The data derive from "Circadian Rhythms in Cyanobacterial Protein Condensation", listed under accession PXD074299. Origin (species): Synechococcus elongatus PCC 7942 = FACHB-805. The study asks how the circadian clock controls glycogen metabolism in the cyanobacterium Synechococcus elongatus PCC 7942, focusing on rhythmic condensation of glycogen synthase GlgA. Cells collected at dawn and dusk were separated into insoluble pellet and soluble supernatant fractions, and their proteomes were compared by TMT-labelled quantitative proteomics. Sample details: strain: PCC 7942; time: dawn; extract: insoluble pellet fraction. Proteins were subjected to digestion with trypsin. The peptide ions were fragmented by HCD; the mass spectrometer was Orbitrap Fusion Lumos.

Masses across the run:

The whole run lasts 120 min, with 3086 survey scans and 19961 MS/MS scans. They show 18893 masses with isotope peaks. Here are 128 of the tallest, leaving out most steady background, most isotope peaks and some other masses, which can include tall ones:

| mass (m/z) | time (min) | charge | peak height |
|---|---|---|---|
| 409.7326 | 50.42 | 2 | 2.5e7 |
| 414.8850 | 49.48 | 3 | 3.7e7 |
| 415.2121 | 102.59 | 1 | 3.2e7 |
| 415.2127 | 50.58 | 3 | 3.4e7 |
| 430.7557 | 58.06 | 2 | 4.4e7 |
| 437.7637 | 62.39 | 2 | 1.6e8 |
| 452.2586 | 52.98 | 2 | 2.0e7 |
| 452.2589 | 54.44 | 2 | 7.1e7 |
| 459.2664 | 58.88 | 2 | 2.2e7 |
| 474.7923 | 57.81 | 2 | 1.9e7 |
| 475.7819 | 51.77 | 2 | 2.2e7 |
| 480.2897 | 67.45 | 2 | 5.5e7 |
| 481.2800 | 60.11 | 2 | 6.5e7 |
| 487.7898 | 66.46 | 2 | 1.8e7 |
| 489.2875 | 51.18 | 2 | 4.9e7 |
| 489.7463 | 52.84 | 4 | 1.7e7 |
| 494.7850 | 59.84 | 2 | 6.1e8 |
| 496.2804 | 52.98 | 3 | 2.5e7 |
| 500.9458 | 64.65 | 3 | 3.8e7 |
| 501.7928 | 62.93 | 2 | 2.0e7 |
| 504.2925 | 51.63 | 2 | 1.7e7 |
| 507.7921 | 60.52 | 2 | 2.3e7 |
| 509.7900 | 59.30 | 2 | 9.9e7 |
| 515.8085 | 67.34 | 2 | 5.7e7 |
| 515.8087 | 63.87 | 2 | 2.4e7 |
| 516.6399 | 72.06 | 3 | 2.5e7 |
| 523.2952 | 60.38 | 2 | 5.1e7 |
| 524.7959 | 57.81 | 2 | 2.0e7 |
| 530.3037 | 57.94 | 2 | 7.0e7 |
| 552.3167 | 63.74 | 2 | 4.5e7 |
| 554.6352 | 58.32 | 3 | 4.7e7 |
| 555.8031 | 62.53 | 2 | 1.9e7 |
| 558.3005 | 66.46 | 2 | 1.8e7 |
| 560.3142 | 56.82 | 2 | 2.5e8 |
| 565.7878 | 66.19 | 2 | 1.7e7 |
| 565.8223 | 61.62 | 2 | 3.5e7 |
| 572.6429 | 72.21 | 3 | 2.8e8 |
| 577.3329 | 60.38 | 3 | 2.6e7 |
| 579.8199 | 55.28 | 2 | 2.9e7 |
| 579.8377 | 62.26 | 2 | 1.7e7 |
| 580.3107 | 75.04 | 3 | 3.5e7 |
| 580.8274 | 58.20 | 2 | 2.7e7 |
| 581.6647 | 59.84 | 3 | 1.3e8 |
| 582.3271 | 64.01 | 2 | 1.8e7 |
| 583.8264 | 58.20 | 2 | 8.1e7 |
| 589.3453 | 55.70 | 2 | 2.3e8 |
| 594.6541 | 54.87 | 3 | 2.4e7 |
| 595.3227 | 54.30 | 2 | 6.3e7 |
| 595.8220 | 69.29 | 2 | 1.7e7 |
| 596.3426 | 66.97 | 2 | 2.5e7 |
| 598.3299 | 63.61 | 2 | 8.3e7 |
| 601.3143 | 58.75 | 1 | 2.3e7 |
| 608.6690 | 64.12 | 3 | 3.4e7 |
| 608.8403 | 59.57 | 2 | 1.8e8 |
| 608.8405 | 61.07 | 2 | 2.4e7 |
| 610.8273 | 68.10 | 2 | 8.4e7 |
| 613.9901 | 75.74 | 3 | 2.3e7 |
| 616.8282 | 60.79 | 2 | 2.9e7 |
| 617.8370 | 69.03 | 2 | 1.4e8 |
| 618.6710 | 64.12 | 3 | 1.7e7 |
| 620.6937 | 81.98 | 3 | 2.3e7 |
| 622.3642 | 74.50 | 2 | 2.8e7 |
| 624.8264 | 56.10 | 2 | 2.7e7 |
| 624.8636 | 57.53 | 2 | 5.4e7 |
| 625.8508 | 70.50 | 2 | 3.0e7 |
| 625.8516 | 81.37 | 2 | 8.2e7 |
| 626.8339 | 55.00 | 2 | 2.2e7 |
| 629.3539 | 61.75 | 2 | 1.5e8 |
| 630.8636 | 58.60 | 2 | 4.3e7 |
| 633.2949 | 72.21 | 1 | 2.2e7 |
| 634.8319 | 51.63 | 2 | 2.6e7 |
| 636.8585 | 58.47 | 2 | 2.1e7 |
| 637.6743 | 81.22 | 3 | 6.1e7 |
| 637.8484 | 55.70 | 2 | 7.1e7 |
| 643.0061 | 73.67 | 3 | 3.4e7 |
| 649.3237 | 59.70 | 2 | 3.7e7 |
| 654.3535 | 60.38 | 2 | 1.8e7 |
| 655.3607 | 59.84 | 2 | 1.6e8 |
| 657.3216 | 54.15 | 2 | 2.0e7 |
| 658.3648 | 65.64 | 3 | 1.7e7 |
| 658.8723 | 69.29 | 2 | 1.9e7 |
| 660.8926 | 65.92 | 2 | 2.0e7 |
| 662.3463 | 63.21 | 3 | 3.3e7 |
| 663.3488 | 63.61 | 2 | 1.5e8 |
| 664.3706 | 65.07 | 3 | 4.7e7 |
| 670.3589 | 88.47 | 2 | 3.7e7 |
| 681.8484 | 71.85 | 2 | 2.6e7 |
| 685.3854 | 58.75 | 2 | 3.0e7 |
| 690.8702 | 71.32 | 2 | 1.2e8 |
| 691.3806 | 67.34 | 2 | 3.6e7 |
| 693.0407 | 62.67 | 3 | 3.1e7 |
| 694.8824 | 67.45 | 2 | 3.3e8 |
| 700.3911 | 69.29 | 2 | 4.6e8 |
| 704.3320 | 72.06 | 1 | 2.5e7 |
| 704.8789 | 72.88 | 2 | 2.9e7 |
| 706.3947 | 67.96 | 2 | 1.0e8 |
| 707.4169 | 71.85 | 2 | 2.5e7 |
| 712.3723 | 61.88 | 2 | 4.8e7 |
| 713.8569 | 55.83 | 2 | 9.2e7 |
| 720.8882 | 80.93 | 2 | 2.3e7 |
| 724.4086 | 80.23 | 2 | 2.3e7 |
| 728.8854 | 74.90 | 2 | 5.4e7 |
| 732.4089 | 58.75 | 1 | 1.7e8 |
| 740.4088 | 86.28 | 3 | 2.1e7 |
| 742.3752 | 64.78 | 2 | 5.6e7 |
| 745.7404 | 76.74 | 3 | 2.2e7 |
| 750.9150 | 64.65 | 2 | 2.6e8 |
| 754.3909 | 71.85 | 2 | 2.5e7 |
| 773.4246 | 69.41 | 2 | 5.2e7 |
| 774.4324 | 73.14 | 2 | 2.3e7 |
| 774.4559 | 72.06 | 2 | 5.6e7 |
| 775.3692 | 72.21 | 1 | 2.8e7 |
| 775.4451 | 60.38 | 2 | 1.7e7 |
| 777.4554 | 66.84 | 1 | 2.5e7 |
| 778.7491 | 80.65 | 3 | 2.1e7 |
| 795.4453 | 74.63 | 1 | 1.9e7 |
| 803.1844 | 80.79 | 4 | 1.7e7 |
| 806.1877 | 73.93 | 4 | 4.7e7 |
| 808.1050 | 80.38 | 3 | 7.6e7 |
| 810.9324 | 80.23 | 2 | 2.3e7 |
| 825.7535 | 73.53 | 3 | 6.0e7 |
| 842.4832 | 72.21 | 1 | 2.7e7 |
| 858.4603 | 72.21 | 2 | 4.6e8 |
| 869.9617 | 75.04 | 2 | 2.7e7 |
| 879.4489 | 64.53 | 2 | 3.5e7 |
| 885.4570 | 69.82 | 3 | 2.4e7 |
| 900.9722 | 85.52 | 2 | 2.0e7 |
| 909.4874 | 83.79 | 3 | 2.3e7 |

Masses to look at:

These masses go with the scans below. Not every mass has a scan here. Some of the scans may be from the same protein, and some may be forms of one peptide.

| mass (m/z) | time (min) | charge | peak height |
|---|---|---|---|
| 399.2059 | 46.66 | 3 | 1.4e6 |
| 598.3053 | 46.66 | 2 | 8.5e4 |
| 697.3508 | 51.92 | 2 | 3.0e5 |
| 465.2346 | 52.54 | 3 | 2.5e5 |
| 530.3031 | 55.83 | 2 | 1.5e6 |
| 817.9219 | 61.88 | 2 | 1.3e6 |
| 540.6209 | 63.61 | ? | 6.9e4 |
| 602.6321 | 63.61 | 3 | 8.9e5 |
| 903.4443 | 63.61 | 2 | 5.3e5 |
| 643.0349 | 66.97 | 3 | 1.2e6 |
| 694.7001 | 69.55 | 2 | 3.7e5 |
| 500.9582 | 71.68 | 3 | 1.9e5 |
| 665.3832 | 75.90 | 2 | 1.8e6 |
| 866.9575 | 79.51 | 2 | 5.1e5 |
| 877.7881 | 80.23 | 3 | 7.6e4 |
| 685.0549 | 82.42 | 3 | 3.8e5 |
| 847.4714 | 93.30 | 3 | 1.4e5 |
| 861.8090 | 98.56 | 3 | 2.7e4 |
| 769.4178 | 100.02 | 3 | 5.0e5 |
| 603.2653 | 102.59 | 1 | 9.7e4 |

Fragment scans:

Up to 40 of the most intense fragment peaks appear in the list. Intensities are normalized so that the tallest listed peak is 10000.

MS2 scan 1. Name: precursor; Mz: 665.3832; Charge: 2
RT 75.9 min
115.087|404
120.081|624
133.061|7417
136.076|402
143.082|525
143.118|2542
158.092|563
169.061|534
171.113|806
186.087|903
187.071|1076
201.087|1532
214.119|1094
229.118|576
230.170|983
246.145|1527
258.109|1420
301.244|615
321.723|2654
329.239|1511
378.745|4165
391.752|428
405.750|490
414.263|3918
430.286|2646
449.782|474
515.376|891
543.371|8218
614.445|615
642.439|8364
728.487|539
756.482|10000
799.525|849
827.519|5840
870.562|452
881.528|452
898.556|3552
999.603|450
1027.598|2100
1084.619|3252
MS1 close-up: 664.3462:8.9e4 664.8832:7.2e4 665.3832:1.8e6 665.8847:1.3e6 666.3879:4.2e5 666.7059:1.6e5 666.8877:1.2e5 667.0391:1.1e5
What each peak is:
ion	m/z
y1	133.06
y2	246.15
b1	329.24
b2	430.29
b3	543.37
b4	642.44
b5	756.48
b6	827.52
b7	898.56
b8	1027.60
b9	1084.62
y2-17	229.12
b7-17	881.53
a1	301.24
a3	515.38
a4	614.45
a5	728.49
a6	799.53
a7	870.56
a8	999.60
AA-28 internal	115.09
AA internal	143.08
GL-28 internal	143.12
NA-28 internal	158.09
EG-18 internal	169.06
GL internal	171.11
NA internal	186.09
EG internal	187.07
AE internal	201.09
VN internal	214.12
AEG internal	258.11
whole tag	230.17
Putative IDs:
1) [TMT6plex]-VTLVNAAEGLN [very strong, 99%]
From: Ferredoxin-1 (petF, P0A3D2)

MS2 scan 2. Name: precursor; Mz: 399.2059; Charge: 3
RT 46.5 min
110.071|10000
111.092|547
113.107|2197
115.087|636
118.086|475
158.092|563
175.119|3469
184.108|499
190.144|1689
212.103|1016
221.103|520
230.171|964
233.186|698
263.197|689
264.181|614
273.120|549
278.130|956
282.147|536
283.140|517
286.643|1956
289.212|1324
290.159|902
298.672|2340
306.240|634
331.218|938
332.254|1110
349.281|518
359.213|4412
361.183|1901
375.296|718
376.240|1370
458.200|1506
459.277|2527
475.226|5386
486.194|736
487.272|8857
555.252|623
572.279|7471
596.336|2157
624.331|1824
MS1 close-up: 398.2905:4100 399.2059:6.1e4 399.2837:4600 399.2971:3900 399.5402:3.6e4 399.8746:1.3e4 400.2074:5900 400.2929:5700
What each peak is:
ion	m/z
y1	175.12
y3	361.18
y4	475.23
y5	572.28
y5^2	286.64
b1	359.21
b2	487.27
b3	624.33
y1-17	158.09
y2-17	273.12
y4-17	458.20
y5-17	555.25
y5-17^2	278.13
a1	331.22
a2	459.28
a3	596.34
PN-28 internal	184.11
PN internal	212.10
PNA internal	283.14
immonium H	110.07
whole tag	230.17
Putative IDs:
1) [TMT6plex]-EQHPNADR [very strong, 99%]
From: Phenylalanine--tRNA ligase beta subunit (pheT, P74764)

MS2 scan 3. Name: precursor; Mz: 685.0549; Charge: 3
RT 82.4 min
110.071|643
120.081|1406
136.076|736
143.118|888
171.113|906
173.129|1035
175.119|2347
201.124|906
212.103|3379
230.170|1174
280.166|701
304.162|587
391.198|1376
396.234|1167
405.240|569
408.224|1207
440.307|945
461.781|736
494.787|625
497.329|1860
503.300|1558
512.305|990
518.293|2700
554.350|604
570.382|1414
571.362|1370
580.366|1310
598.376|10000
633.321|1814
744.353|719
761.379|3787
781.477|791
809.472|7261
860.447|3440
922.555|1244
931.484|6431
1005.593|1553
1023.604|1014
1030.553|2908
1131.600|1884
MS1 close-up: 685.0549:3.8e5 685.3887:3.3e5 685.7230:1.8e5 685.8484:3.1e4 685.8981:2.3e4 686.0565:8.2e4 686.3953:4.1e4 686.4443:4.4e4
What each peak is:
ion	m/z
y1	175.12
y2	304.16
y4	518.29
y5	633.32
y6	761.38
y7	860.45
y8	931.48
y9	1030.55
y10	1131.60
b2	440.31
b3	497.33
b4	598.38
b6	809.47
b7	922.56
b8	1023.60
y6-17	744.35
b4-18	580.37
b8-18	1005.59
a4	570.38
a6	781.48
LG-28 internal	143.12
LG internal	171.11
TV-28 internal	173.13
TV internal	201.12
PN internal	212.10
whole tag	230.17
Putative IDs:
1) [TMT6plex]-PLGTPNLTVAVQDTIER [very strong, 99%]
From: Photosystem I assembly BtpA (Synpcc7942_2513, Q31K76)

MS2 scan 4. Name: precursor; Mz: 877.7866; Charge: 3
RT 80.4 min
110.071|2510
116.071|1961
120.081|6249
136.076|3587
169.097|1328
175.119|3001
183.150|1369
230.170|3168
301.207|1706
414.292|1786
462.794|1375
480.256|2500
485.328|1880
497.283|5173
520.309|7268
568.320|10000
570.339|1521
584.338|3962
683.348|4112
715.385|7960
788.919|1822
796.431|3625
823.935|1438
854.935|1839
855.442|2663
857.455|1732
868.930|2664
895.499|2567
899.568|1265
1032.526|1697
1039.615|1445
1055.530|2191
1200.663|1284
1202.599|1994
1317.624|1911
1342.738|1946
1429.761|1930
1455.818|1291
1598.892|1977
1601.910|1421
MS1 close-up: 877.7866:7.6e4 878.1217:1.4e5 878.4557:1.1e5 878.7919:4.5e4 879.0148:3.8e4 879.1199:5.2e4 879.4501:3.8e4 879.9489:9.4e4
What each peak is:
ion	m/z
y1	175.12
y4	497.28
y5	568.32
y6	683.35
y7	796.43
y8	895.50
y9	1055.53
y10	1202.60
y11	1317.62
b6^2	462.79
b7	1039.62
b7^2	520.31
b8^2	584.34
b10	1429.76
b10^2	715.39
b11^2	788.92
b12^2	868.93
b15^2	1032.53
y4-17	480.26
AP internal	169.10
immonium F	120.08
whole tag	230.17
Putative IDs:
1) [TMT6plex]-RLSPLQDQFDFC[Carbamidomethyl]VIDAPPQR [very strong, 99%]
From: Maintenance of carboxysome distribution protein A (mcdA, Q8GJM5)

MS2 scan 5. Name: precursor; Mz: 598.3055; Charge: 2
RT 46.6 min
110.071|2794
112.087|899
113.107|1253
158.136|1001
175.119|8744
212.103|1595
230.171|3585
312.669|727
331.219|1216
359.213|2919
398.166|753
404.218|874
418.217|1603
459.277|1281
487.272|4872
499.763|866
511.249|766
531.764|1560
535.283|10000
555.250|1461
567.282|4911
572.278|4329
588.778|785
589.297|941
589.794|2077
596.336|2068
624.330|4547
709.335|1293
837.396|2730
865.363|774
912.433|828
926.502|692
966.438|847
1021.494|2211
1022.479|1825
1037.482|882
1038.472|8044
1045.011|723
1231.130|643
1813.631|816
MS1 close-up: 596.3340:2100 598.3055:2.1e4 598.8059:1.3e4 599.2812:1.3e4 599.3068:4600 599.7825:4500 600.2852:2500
Same neutral mass as scan 2, in a different charge state and at about the same time. Shared peaks include that scan's b1, b2, b3, y1 and y5.
What each peak is:
ion	m/z
y1	175.12
y5	572.28
y6	709.34
y7	837.40
b1	359.21
b2	487.27
b3	624.33
b5^2	418.22
b7	1021.49
b7^2	511.25
y5-17	555.25
a1	331.22
a2	459.28
a3	596.34
precursor-18^2	589.30
precursor-17^2	589.79
PN internal	212.10
PNAD internal	398.17
immonium H	110.07
immonium R-17	112.09
whole tag	230.17
Putative IDs:
1) [TMT6plex]-EQHPNADR [very strong, 99%]
From: Phenylalanine--tRNA ligase beta subunit (pheT, P74764)

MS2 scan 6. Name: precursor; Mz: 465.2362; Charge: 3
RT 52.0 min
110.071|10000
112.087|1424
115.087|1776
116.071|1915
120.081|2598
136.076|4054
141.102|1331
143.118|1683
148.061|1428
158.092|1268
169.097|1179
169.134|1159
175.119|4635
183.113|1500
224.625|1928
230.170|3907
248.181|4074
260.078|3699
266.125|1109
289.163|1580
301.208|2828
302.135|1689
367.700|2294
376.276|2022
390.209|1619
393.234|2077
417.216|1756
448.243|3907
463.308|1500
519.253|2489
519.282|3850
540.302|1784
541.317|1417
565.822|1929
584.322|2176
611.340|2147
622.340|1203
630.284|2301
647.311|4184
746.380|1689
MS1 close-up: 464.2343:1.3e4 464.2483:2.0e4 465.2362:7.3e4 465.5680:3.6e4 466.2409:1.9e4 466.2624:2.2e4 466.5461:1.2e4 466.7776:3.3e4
What each peak is:
ion	m/z
y1	175.12
y3	390.21
y4	519.25
y5	647.31
y6	746.38
b1	301.21
b2	448.24
b3	519.28
y1-17	158.09
y5-17	630.28
b4-64	584.32
immonium R-17	112.09
whole tag	230.17
Putative IDs:
1) [TMT6plex]-AM[Oxidation]AEVQEQSR [very strong, 99%]
From: Aspartate-semialdehyde dehydrogenase (asd, Q31M41)

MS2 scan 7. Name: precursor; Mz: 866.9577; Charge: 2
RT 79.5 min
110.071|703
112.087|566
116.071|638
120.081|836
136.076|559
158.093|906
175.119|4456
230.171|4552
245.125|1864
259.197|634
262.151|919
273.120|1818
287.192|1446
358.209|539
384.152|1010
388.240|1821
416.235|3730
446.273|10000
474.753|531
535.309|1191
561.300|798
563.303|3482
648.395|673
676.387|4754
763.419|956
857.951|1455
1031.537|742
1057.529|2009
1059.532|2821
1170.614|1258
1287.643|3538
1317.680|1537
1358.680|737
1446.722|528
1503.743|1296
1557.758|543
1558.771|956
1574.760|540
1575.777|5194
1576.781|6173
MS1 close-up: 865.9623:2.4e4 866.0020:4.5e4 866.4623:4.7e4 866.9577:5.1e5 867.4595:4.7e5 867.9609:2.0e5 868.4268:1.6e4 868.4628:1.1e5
What each peak is:
ion	m/z
y1	175.12
y2	262.15
y4	446.27
y5	561.30
y10	1057.53
y11	1170.61
y12	1317.68
y13	1446.72
b1	287.19
b2	416.24
b3	563.30
b4	676.39
b5	763.42
b8	1059.53
b10	1287.64
b11	1358.68
y1-17	158.09
y2-17	245.13
y3-17	358.21
a1	259.20
a2	388.24
a3	535.31
a4	648.40
a8	1031.54
precursor-18^2	857.95
SD[Dehydrated]AQ internal	384.15
immonium R-17	112.09
immonium F	120.08
whole tag	230.17
Putative IDs:
1) [TMT6plex]-GEFLSD[Dehydrated]AQLDALSR [moderate, 80%]
2) [TMT6plex]-GEFLS[Dehydrated]DAQLDALSR [very weak, 5%]
Same sequence; the site is what is uncertain.
From: C-phycocyanin beta subunit (cpcB1, P06539) (or a close relative)

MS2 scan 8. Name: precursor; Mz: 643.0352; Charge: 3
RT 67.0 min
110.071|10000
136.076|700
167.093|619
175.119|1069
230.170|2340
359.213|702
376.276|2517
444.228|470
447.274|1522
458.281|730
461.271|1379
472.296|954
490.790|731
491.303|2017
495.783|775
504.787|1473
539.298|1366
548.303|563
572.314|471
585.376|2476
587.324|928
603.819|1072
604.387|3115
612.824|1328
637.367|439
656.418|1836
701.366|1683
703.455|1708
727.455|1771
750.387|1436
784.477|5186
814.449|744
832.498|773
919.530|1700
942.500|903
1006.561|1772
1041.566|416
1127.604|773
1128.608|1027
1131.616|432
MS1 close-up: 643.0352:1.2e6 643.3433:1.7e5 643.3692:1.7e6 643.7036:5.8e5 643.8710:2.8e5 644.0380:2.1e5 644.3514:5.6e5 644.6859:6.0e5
What each peak is:
ion	m/z
y1	376.28
y2	491.30
y3	604.39
y4	703.46
y5	832.50
y6	919.53
y7	1006.56
y8^2	572.31
b1	359.21
b2	472.30
b3	585.38
b4	656.42
b5	727.46
b6	784.48
b7^2	461.27
b8^2	504.79
b9^2	548.30
b10^2	612.82
b8-18^2	495.78
b9-18^2	539.30
b10-18^2	603.82
immonium H	110.07
whole tag	230.17
Putative IDs:
1) [TMT6plex]-EILAAGHSSEVLDK[TMT6plex] [very strong, 99%]
From: Glutamine-dependent NAD(+) synthetase (nadE, Q31S32)

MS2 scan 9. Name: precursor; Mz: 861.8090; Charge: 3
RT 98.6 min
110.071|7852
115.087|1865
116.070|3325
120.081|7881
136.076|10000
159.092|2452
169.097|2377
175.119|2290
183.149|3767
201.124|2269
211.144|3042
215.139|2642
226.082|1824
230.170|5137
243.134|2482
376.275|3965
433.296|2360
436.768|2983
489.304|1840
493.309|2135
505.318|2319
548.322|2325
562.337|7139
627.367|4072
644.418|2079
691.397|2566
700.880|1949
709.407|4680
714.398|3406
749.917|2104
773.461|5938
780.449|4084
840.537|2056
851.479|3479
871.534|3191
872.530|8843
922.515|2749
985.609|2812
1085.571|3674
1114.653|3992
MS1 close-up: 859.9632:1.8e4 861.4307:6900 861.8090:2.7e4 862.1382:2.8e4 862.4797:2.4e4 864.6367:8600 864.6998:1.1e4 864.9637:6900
What each peak is:
ion	m/z
y1	376.28
y2	505.32
y3	562.34
y4	709.41
y5	780.45
y6	851.48
y7	922.52
y8	1085.57
b4	644.42
b5	773.46
b6	872.53
b7	985.61
b8	1114.65
y4-18	691.40
LT internal	215.14
LE internal	243.13
immonium F	120.08
immonium Y	136.08
whole tag	230.17
Putative IDs:
1) [TMT6plex]-TVLTEVLEANQAYAAAFGEK[TMT6plex] [very strong, 99%]
From: carbonic anhydrase (Synpcc7942_B2619, Q8KUU1)

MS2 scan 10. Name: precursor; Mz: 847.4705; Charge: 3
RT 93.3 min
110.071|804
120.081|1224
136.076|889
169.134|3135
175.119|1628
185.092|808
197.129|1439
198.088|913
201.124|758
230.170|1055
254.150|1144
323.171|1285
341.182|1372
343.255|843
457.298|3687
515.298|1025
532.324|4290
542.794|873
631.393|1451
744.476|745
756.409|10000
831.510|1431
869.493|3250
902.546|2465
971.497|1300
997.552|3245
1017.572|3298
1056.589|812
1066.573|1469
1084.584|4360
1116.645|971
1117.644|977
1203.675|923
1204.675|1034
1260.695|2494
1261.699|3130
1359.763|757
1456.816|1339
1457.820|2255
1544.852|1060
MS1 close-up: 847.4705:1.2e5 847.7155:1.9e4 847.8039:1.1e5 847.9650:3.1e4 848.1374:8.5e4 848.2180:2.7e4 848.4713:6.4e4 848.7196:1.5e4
What each peak is:
ion	m/z
y1	175.12
y4	532.32
y5	631.39
y6	744.48
y7	831.51
y8	902.55
y9	1017.57
y10	1116.65
y11	1203.68
y12	1260.70
y13	1359.76
y14	1456.82
b1	343.26
b2	457.30
b5	756.41
b6	869.49
b7	997.55
b8	1084.58
y4-17	515.30
b8-18	1066.57
a8	1056.59
PV-28 internal	169.13
PS internal	185.09
PV internal	197.13
SL internal	201.12
PVG internal	254.15
SPVG internal	341.18
immonium F	120.08
whole tag	230.17
y10 isotope	1117.64
y11 isotope	1204.68
y12 isotope	1261.70
y14 isotope	1457.82
Putative IDs:
1) [TMT6plex]-LNPSDIQSPVGSVDASLVPFLR [very strong, 99%]
From: CheW protein (Synpcc7942_0857, Q31PY2)

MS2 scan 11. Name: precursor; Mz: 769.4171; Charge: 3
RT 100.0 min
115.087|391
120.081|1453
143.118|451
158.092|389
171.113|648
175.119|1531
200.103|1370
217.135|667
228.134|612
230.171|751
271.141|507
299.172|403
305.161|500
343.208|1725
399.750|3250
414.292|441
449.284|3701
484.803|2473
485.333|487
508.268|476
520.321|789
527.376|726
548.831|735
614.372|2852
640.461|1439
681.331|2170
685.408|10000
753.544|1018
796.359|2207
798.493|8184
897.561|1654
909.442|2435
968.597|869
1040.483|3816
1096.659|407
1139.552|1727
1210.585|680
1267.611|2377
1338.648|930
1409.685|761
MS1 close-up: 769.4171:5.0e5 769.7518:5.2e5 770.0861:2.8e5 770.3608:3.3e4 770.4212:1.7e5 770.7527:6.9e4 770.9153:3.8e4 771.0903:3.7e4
What each peak is:
ion	m/z
y1	175.12
y6	681.33
y7	796.36
y8	909.44
y9	1040.48
y10	1139.55
y11	1210.59
y12	1267.61
y13	1338.65
y14	1409.69
b2	414.29
b3	485.33
b4	614.37
b5	685.41
b6	798.49
b7	897.56
b8	968.60
b10	1096.66
y1-17	158.09
y2-17	305.16
VA-28 internal	143.12
VA internal	171.11
AAG internal	200.10
GAV internal	228.13
AAGA internal	271.14
VAAG internal	299.17
immonium F	120.08
whole tag	230.17
Putative IDs:
1) [TMT6plex]-ALAEAIVAAGAVMIDNSSAFR [very strong, 99%]
From: Aspartate-semialdehyde dehydrogenase (asd, Q31M41)

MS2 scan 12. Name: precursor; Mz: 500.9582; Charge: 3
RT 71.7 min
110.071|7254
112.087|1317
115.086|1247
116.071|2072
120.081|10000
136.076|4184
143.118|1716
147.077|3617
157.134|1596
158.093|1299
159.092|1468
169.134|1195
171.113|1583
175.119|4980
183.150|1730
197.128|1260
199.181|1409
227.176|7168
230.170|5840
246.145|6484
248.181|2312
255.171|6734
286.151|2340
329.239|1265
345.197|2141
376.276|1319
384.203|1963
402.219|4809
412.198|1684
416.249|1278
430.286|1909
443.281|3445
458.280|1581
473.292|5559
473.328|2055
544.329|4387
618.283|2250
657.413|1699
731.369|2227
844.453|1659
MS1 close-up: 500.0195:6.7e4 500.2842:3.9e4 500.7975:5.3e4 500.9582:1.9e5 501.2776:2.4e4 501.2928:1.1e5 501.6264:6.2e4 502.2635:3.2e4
What each peak is:
ion	m/z
y1	175.12
y5	618.28
y6	731.37
y7	844.45
b1	329.24
b2	443.28
b3	544.33
b4	657.41
y1-17	158.09
y2-17	286.15
immonium R-17	112.09
whole tag	230.17
Putative IDs:
1) [TMT6plex]-VNTILIEDAQR [very strong, 99%]
From: Transcription-repair-coupling factor (mfd, Q31NL3)

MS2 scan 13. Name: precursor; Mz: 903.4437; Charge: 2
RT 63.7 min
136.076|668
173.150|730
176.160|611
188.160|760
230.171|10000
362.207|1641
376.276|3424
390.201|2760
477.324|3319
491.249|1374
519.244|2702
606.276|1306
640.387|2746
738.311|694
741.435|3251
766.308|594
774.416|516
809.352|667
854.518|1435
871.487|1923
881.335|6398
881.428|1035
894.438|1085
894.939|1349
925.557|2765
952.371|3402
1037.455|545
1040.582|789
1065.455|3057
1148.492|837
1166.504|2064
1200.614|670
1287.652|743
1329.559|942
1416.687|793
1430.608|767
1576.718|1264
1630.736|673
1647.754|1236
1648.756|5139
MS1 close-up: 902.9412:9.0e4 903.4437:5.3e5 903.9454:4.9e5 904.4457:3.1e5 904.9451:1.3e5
What each peak is:
ion	m/z
y1	376.28
y2	477.32
y3	640.39
y4	741.44
y5	854.52
y6	925.56
y7	1040.58
y8	1200.61
y9	1287.65
y10	1416.69
b1	390.20
b2	519.24
b3	606.28
b4	766.31
b5	881.34
b6	952.37
b7	1065.46
b8	1166.50
b9	1329.56
b10	1430.61
b8-18	1148.49
a1	362.21
a2	491.25
a4	738.31
a7	1037.46
precursor-18^2	894.44
precursor-17^2	894.94
immonium Y	136.08
whole tag	230.17
Putative IDs:
1) [TMT6plex]-C[Carbamidomethyl]ESC[Carbamidomethyl]DALTYTK[TMT6plex] [very strong, 99%]
From: Acetyl-coenzyme A carboxylase carboxyl transferase subunit beta (accD, Q54776)

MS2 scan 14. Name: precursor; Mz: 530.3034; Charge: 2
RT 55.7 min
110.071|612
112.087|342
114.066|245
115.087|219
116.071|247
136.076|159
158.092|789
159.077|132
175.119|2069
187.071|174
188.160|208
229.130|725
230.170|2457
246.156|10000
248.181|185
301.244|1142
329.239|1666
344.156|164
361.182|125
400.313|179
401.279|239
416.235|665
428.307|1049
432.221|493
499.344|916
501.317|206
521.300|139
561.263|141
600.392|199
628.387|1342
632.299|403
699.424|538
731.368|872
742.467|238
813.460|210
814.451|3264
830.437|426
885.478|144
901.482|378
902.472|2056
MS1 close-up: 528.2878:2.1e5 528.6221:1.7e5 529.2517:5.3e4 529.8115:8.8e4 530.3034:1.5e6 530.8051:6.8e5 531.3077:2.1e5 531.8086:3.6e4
What each peak is:
ion	m/z
y1	175.12
y2	246.16
y3	361.18
y4	432.22
y5	561.26
y6	632.30
y7	731.37
b1	329.24
b2	428.31
b3	499.34
b4	628.39
b5	699.42
b6	814.45
y1-17	158.09
y2-17	229.13
y3-17	344.16
a1	301.24
a2	400.31
a4	600.39
precursor-18^2	521.30
AD-28 internal	159.08
AD internal	187.07
immonium R-17	112.09
whole tag	230.17
Putative IDs:
1) [TMT6plex]-VVAQ[Deamidated]ADAR [very strong, 99%]
From: C-phycocyanin beta subunit (cpcB1, P06539) (or a close relative)

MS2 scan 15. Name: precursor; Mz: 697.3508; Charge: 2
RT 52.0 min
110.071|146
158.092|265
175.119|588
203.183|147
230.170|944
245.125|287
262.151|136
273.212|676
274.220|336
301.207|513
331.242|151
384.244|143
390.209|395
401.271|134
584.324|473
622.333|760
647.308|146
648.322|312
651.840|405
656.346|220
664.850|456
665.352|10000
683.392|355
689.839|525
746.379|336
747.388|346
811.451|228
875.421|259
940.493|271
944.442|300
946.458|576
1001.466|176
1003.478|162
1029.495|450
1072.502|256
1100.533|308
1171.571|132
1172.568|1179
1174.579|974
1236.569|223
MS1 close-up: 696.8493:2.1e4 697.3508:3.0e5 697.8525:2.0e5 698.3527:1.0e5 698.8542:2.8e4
Same neutral mass as scan 6, at another charge and at about the same time. The peaks in common include that scan's b1, y1, y3, y5 and y6.
What each peak is:
ion	m/z
y1	175.12
y2	262.15
y3	390.21
y5	647.31
y6	746.38
y8	946.46
b1	301.21
b4	648.32
b5	747.39
y1-17	158.09
y2-17	245.13
y9-64	1029.50
b2-64	384.24
b4-64	584.32
b5-64	683.39
b6-64	811.45
b7-64	940.49
a1	273.21
precursor-64^2	665.35
whole tag	230.17
Putative IDs:
1) [TMT6plex]-AM[Oxidation]AEVQEQSR [very strong, 99%]
From: Aspartate-semialdehyde dehydrogenase (asd, Q31M41)

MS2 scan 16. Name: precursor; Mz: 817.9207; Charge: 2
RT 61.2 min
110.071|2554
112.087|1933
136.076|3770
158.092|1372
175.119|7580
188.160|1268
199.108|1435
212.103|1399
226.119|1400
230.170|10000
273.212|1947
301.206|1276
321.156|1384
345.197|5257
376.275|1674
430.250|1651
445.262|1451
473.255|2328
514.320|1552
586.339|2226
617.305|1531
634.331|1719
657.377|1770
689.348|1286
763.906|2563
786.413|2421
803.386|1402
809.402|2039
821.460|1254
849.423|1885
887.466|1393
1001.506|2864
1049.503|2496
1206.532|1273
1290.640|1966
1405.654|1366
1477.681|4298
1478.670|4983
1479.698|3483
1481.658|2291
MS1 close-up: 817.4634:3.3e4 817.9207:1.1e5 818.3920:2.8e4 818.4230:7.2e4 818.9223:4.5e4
What each peak is:
ion	m/z
y1	175.12
y6	634.33
y8	849.42
y10	1049.50
y12	1290.64
b1	345.20
b2	473.26
b3	586.34
b4	657.38
b5	786.41
b6	887.47
b7	1001.51
y1-17	158.09
y2-17	321.16
y6-17	617.31
a2	445.26
precursor-17^2	809.40
NP internal	212.10
PAG internal	226.12
immonium R-17	112.09
immonium Y	136.08
whole tag	230.17
Putative IDs:
1) [TMT6plex]-DQLAETNPAGAYR [very strong, 99%]
From: RuBisCO chaperone RbcX (rbcX, Q31N04)

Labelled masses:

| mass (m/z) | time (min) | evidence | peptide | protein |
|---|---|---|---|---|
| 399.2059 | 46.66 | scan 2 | [TMT6plex]-EQHPNADR | pheT |
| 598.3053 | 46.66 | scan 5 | [TMT6plex]-EQHPNADR | pheT |
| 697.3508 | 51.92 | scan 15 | [TMT6plex]-AM[Oxidation]AEVQEQSR | asd |
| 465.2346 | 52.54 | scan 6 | [TMT6plex]-AM[Oxidation]AEVQEQSR | asd |
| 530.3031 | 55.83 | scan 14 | [TMT6plex]-VVAQ[Deamidated]ADAR | cpcB1 (or a close relative) |
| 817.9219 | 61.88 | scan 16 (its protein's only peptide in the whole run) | [TMT6plex]-DQLAETNPAGAYR | rbcX (rests on one peptide) |
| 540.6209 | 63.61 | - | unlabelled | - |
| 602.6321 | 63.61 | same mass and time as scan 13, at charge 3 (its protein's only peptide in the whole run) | [TMT6plex]-C[Carbamidomethyl]ESC[Carbamidomethyl]DALTYTK[TMT6plex] | accD (rests on one peptide) |
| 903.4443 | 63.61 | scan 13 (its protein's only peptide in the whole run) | [TMT6plex]-C[Carbamidomethyl]ESC[Carbamidomethyl]DALTYTK[TMT6plex] | accD (rests on one peptide) |
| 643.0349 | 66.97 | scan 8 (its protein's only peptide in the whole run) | [TMT6plex]-EILAAGHSSEVLDK[TMT6plex] | nadE (rests on one peptide) |
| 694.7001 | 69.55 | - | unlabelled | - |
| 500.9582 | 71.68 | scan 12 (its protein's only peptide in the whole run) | [TMT6plex]-VNTILIEDAQR | mfd (rests on one peptide) |
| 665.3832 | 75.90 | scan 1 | [TMT6plex]-VTLVNAAEGLN | petF |
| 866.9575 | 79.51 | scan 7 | [TMT6plex]-GEFLSD[Dehydrated]AQLDALSR (site uncertain) | cpcB1 (or a close relative) |
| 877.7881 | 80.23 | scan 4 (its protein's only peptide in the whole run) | [TMT6plex]-RLSPLQDQFDFC[Carbamidomethyl]VIDAPPQR | mcdA (rests on one peptide) |
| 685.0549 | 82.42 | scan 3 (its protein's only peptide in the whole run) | [TMT6plex]-PLGTPNLTVAVQDTIER | Photosystem I assembly BtpA (Q31K76) (rests on one peptide) |
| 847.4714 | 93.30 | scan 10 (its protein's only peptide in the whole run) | [TMT6plex]-LNPSDIQSPVGSVDASLVPFLR | CheW protein (Q31PY2) (rests on one peptide) |
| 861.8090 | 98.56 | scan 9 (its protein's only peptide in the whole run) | [TMT6plex]-TVLTEVLEANQAYAAAFGEK[TMT6plex] | carbonic anhydrase (Q8KUU1) (rests on one peptide) |
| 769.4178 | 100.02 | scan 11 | [TMT6plex]-ALAEAIVAAGAVMIDNSSAFR | asd |
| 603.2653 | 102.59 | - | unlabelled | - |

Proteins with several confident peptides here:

- Scans 6, 11 and 15: 2 peptides of Aspartate-semialdehyde dehydrogenase (asd, Q31M41). These scans cover residues 90-110 and 175-184 of its 354 residues.
- Scans 7 and 14: 2 peptides of C-phycocyanin beta subunit (cpcB1, P06539). These scans cover residues 9-30 of its 173 residues. Each could also come from a close relative.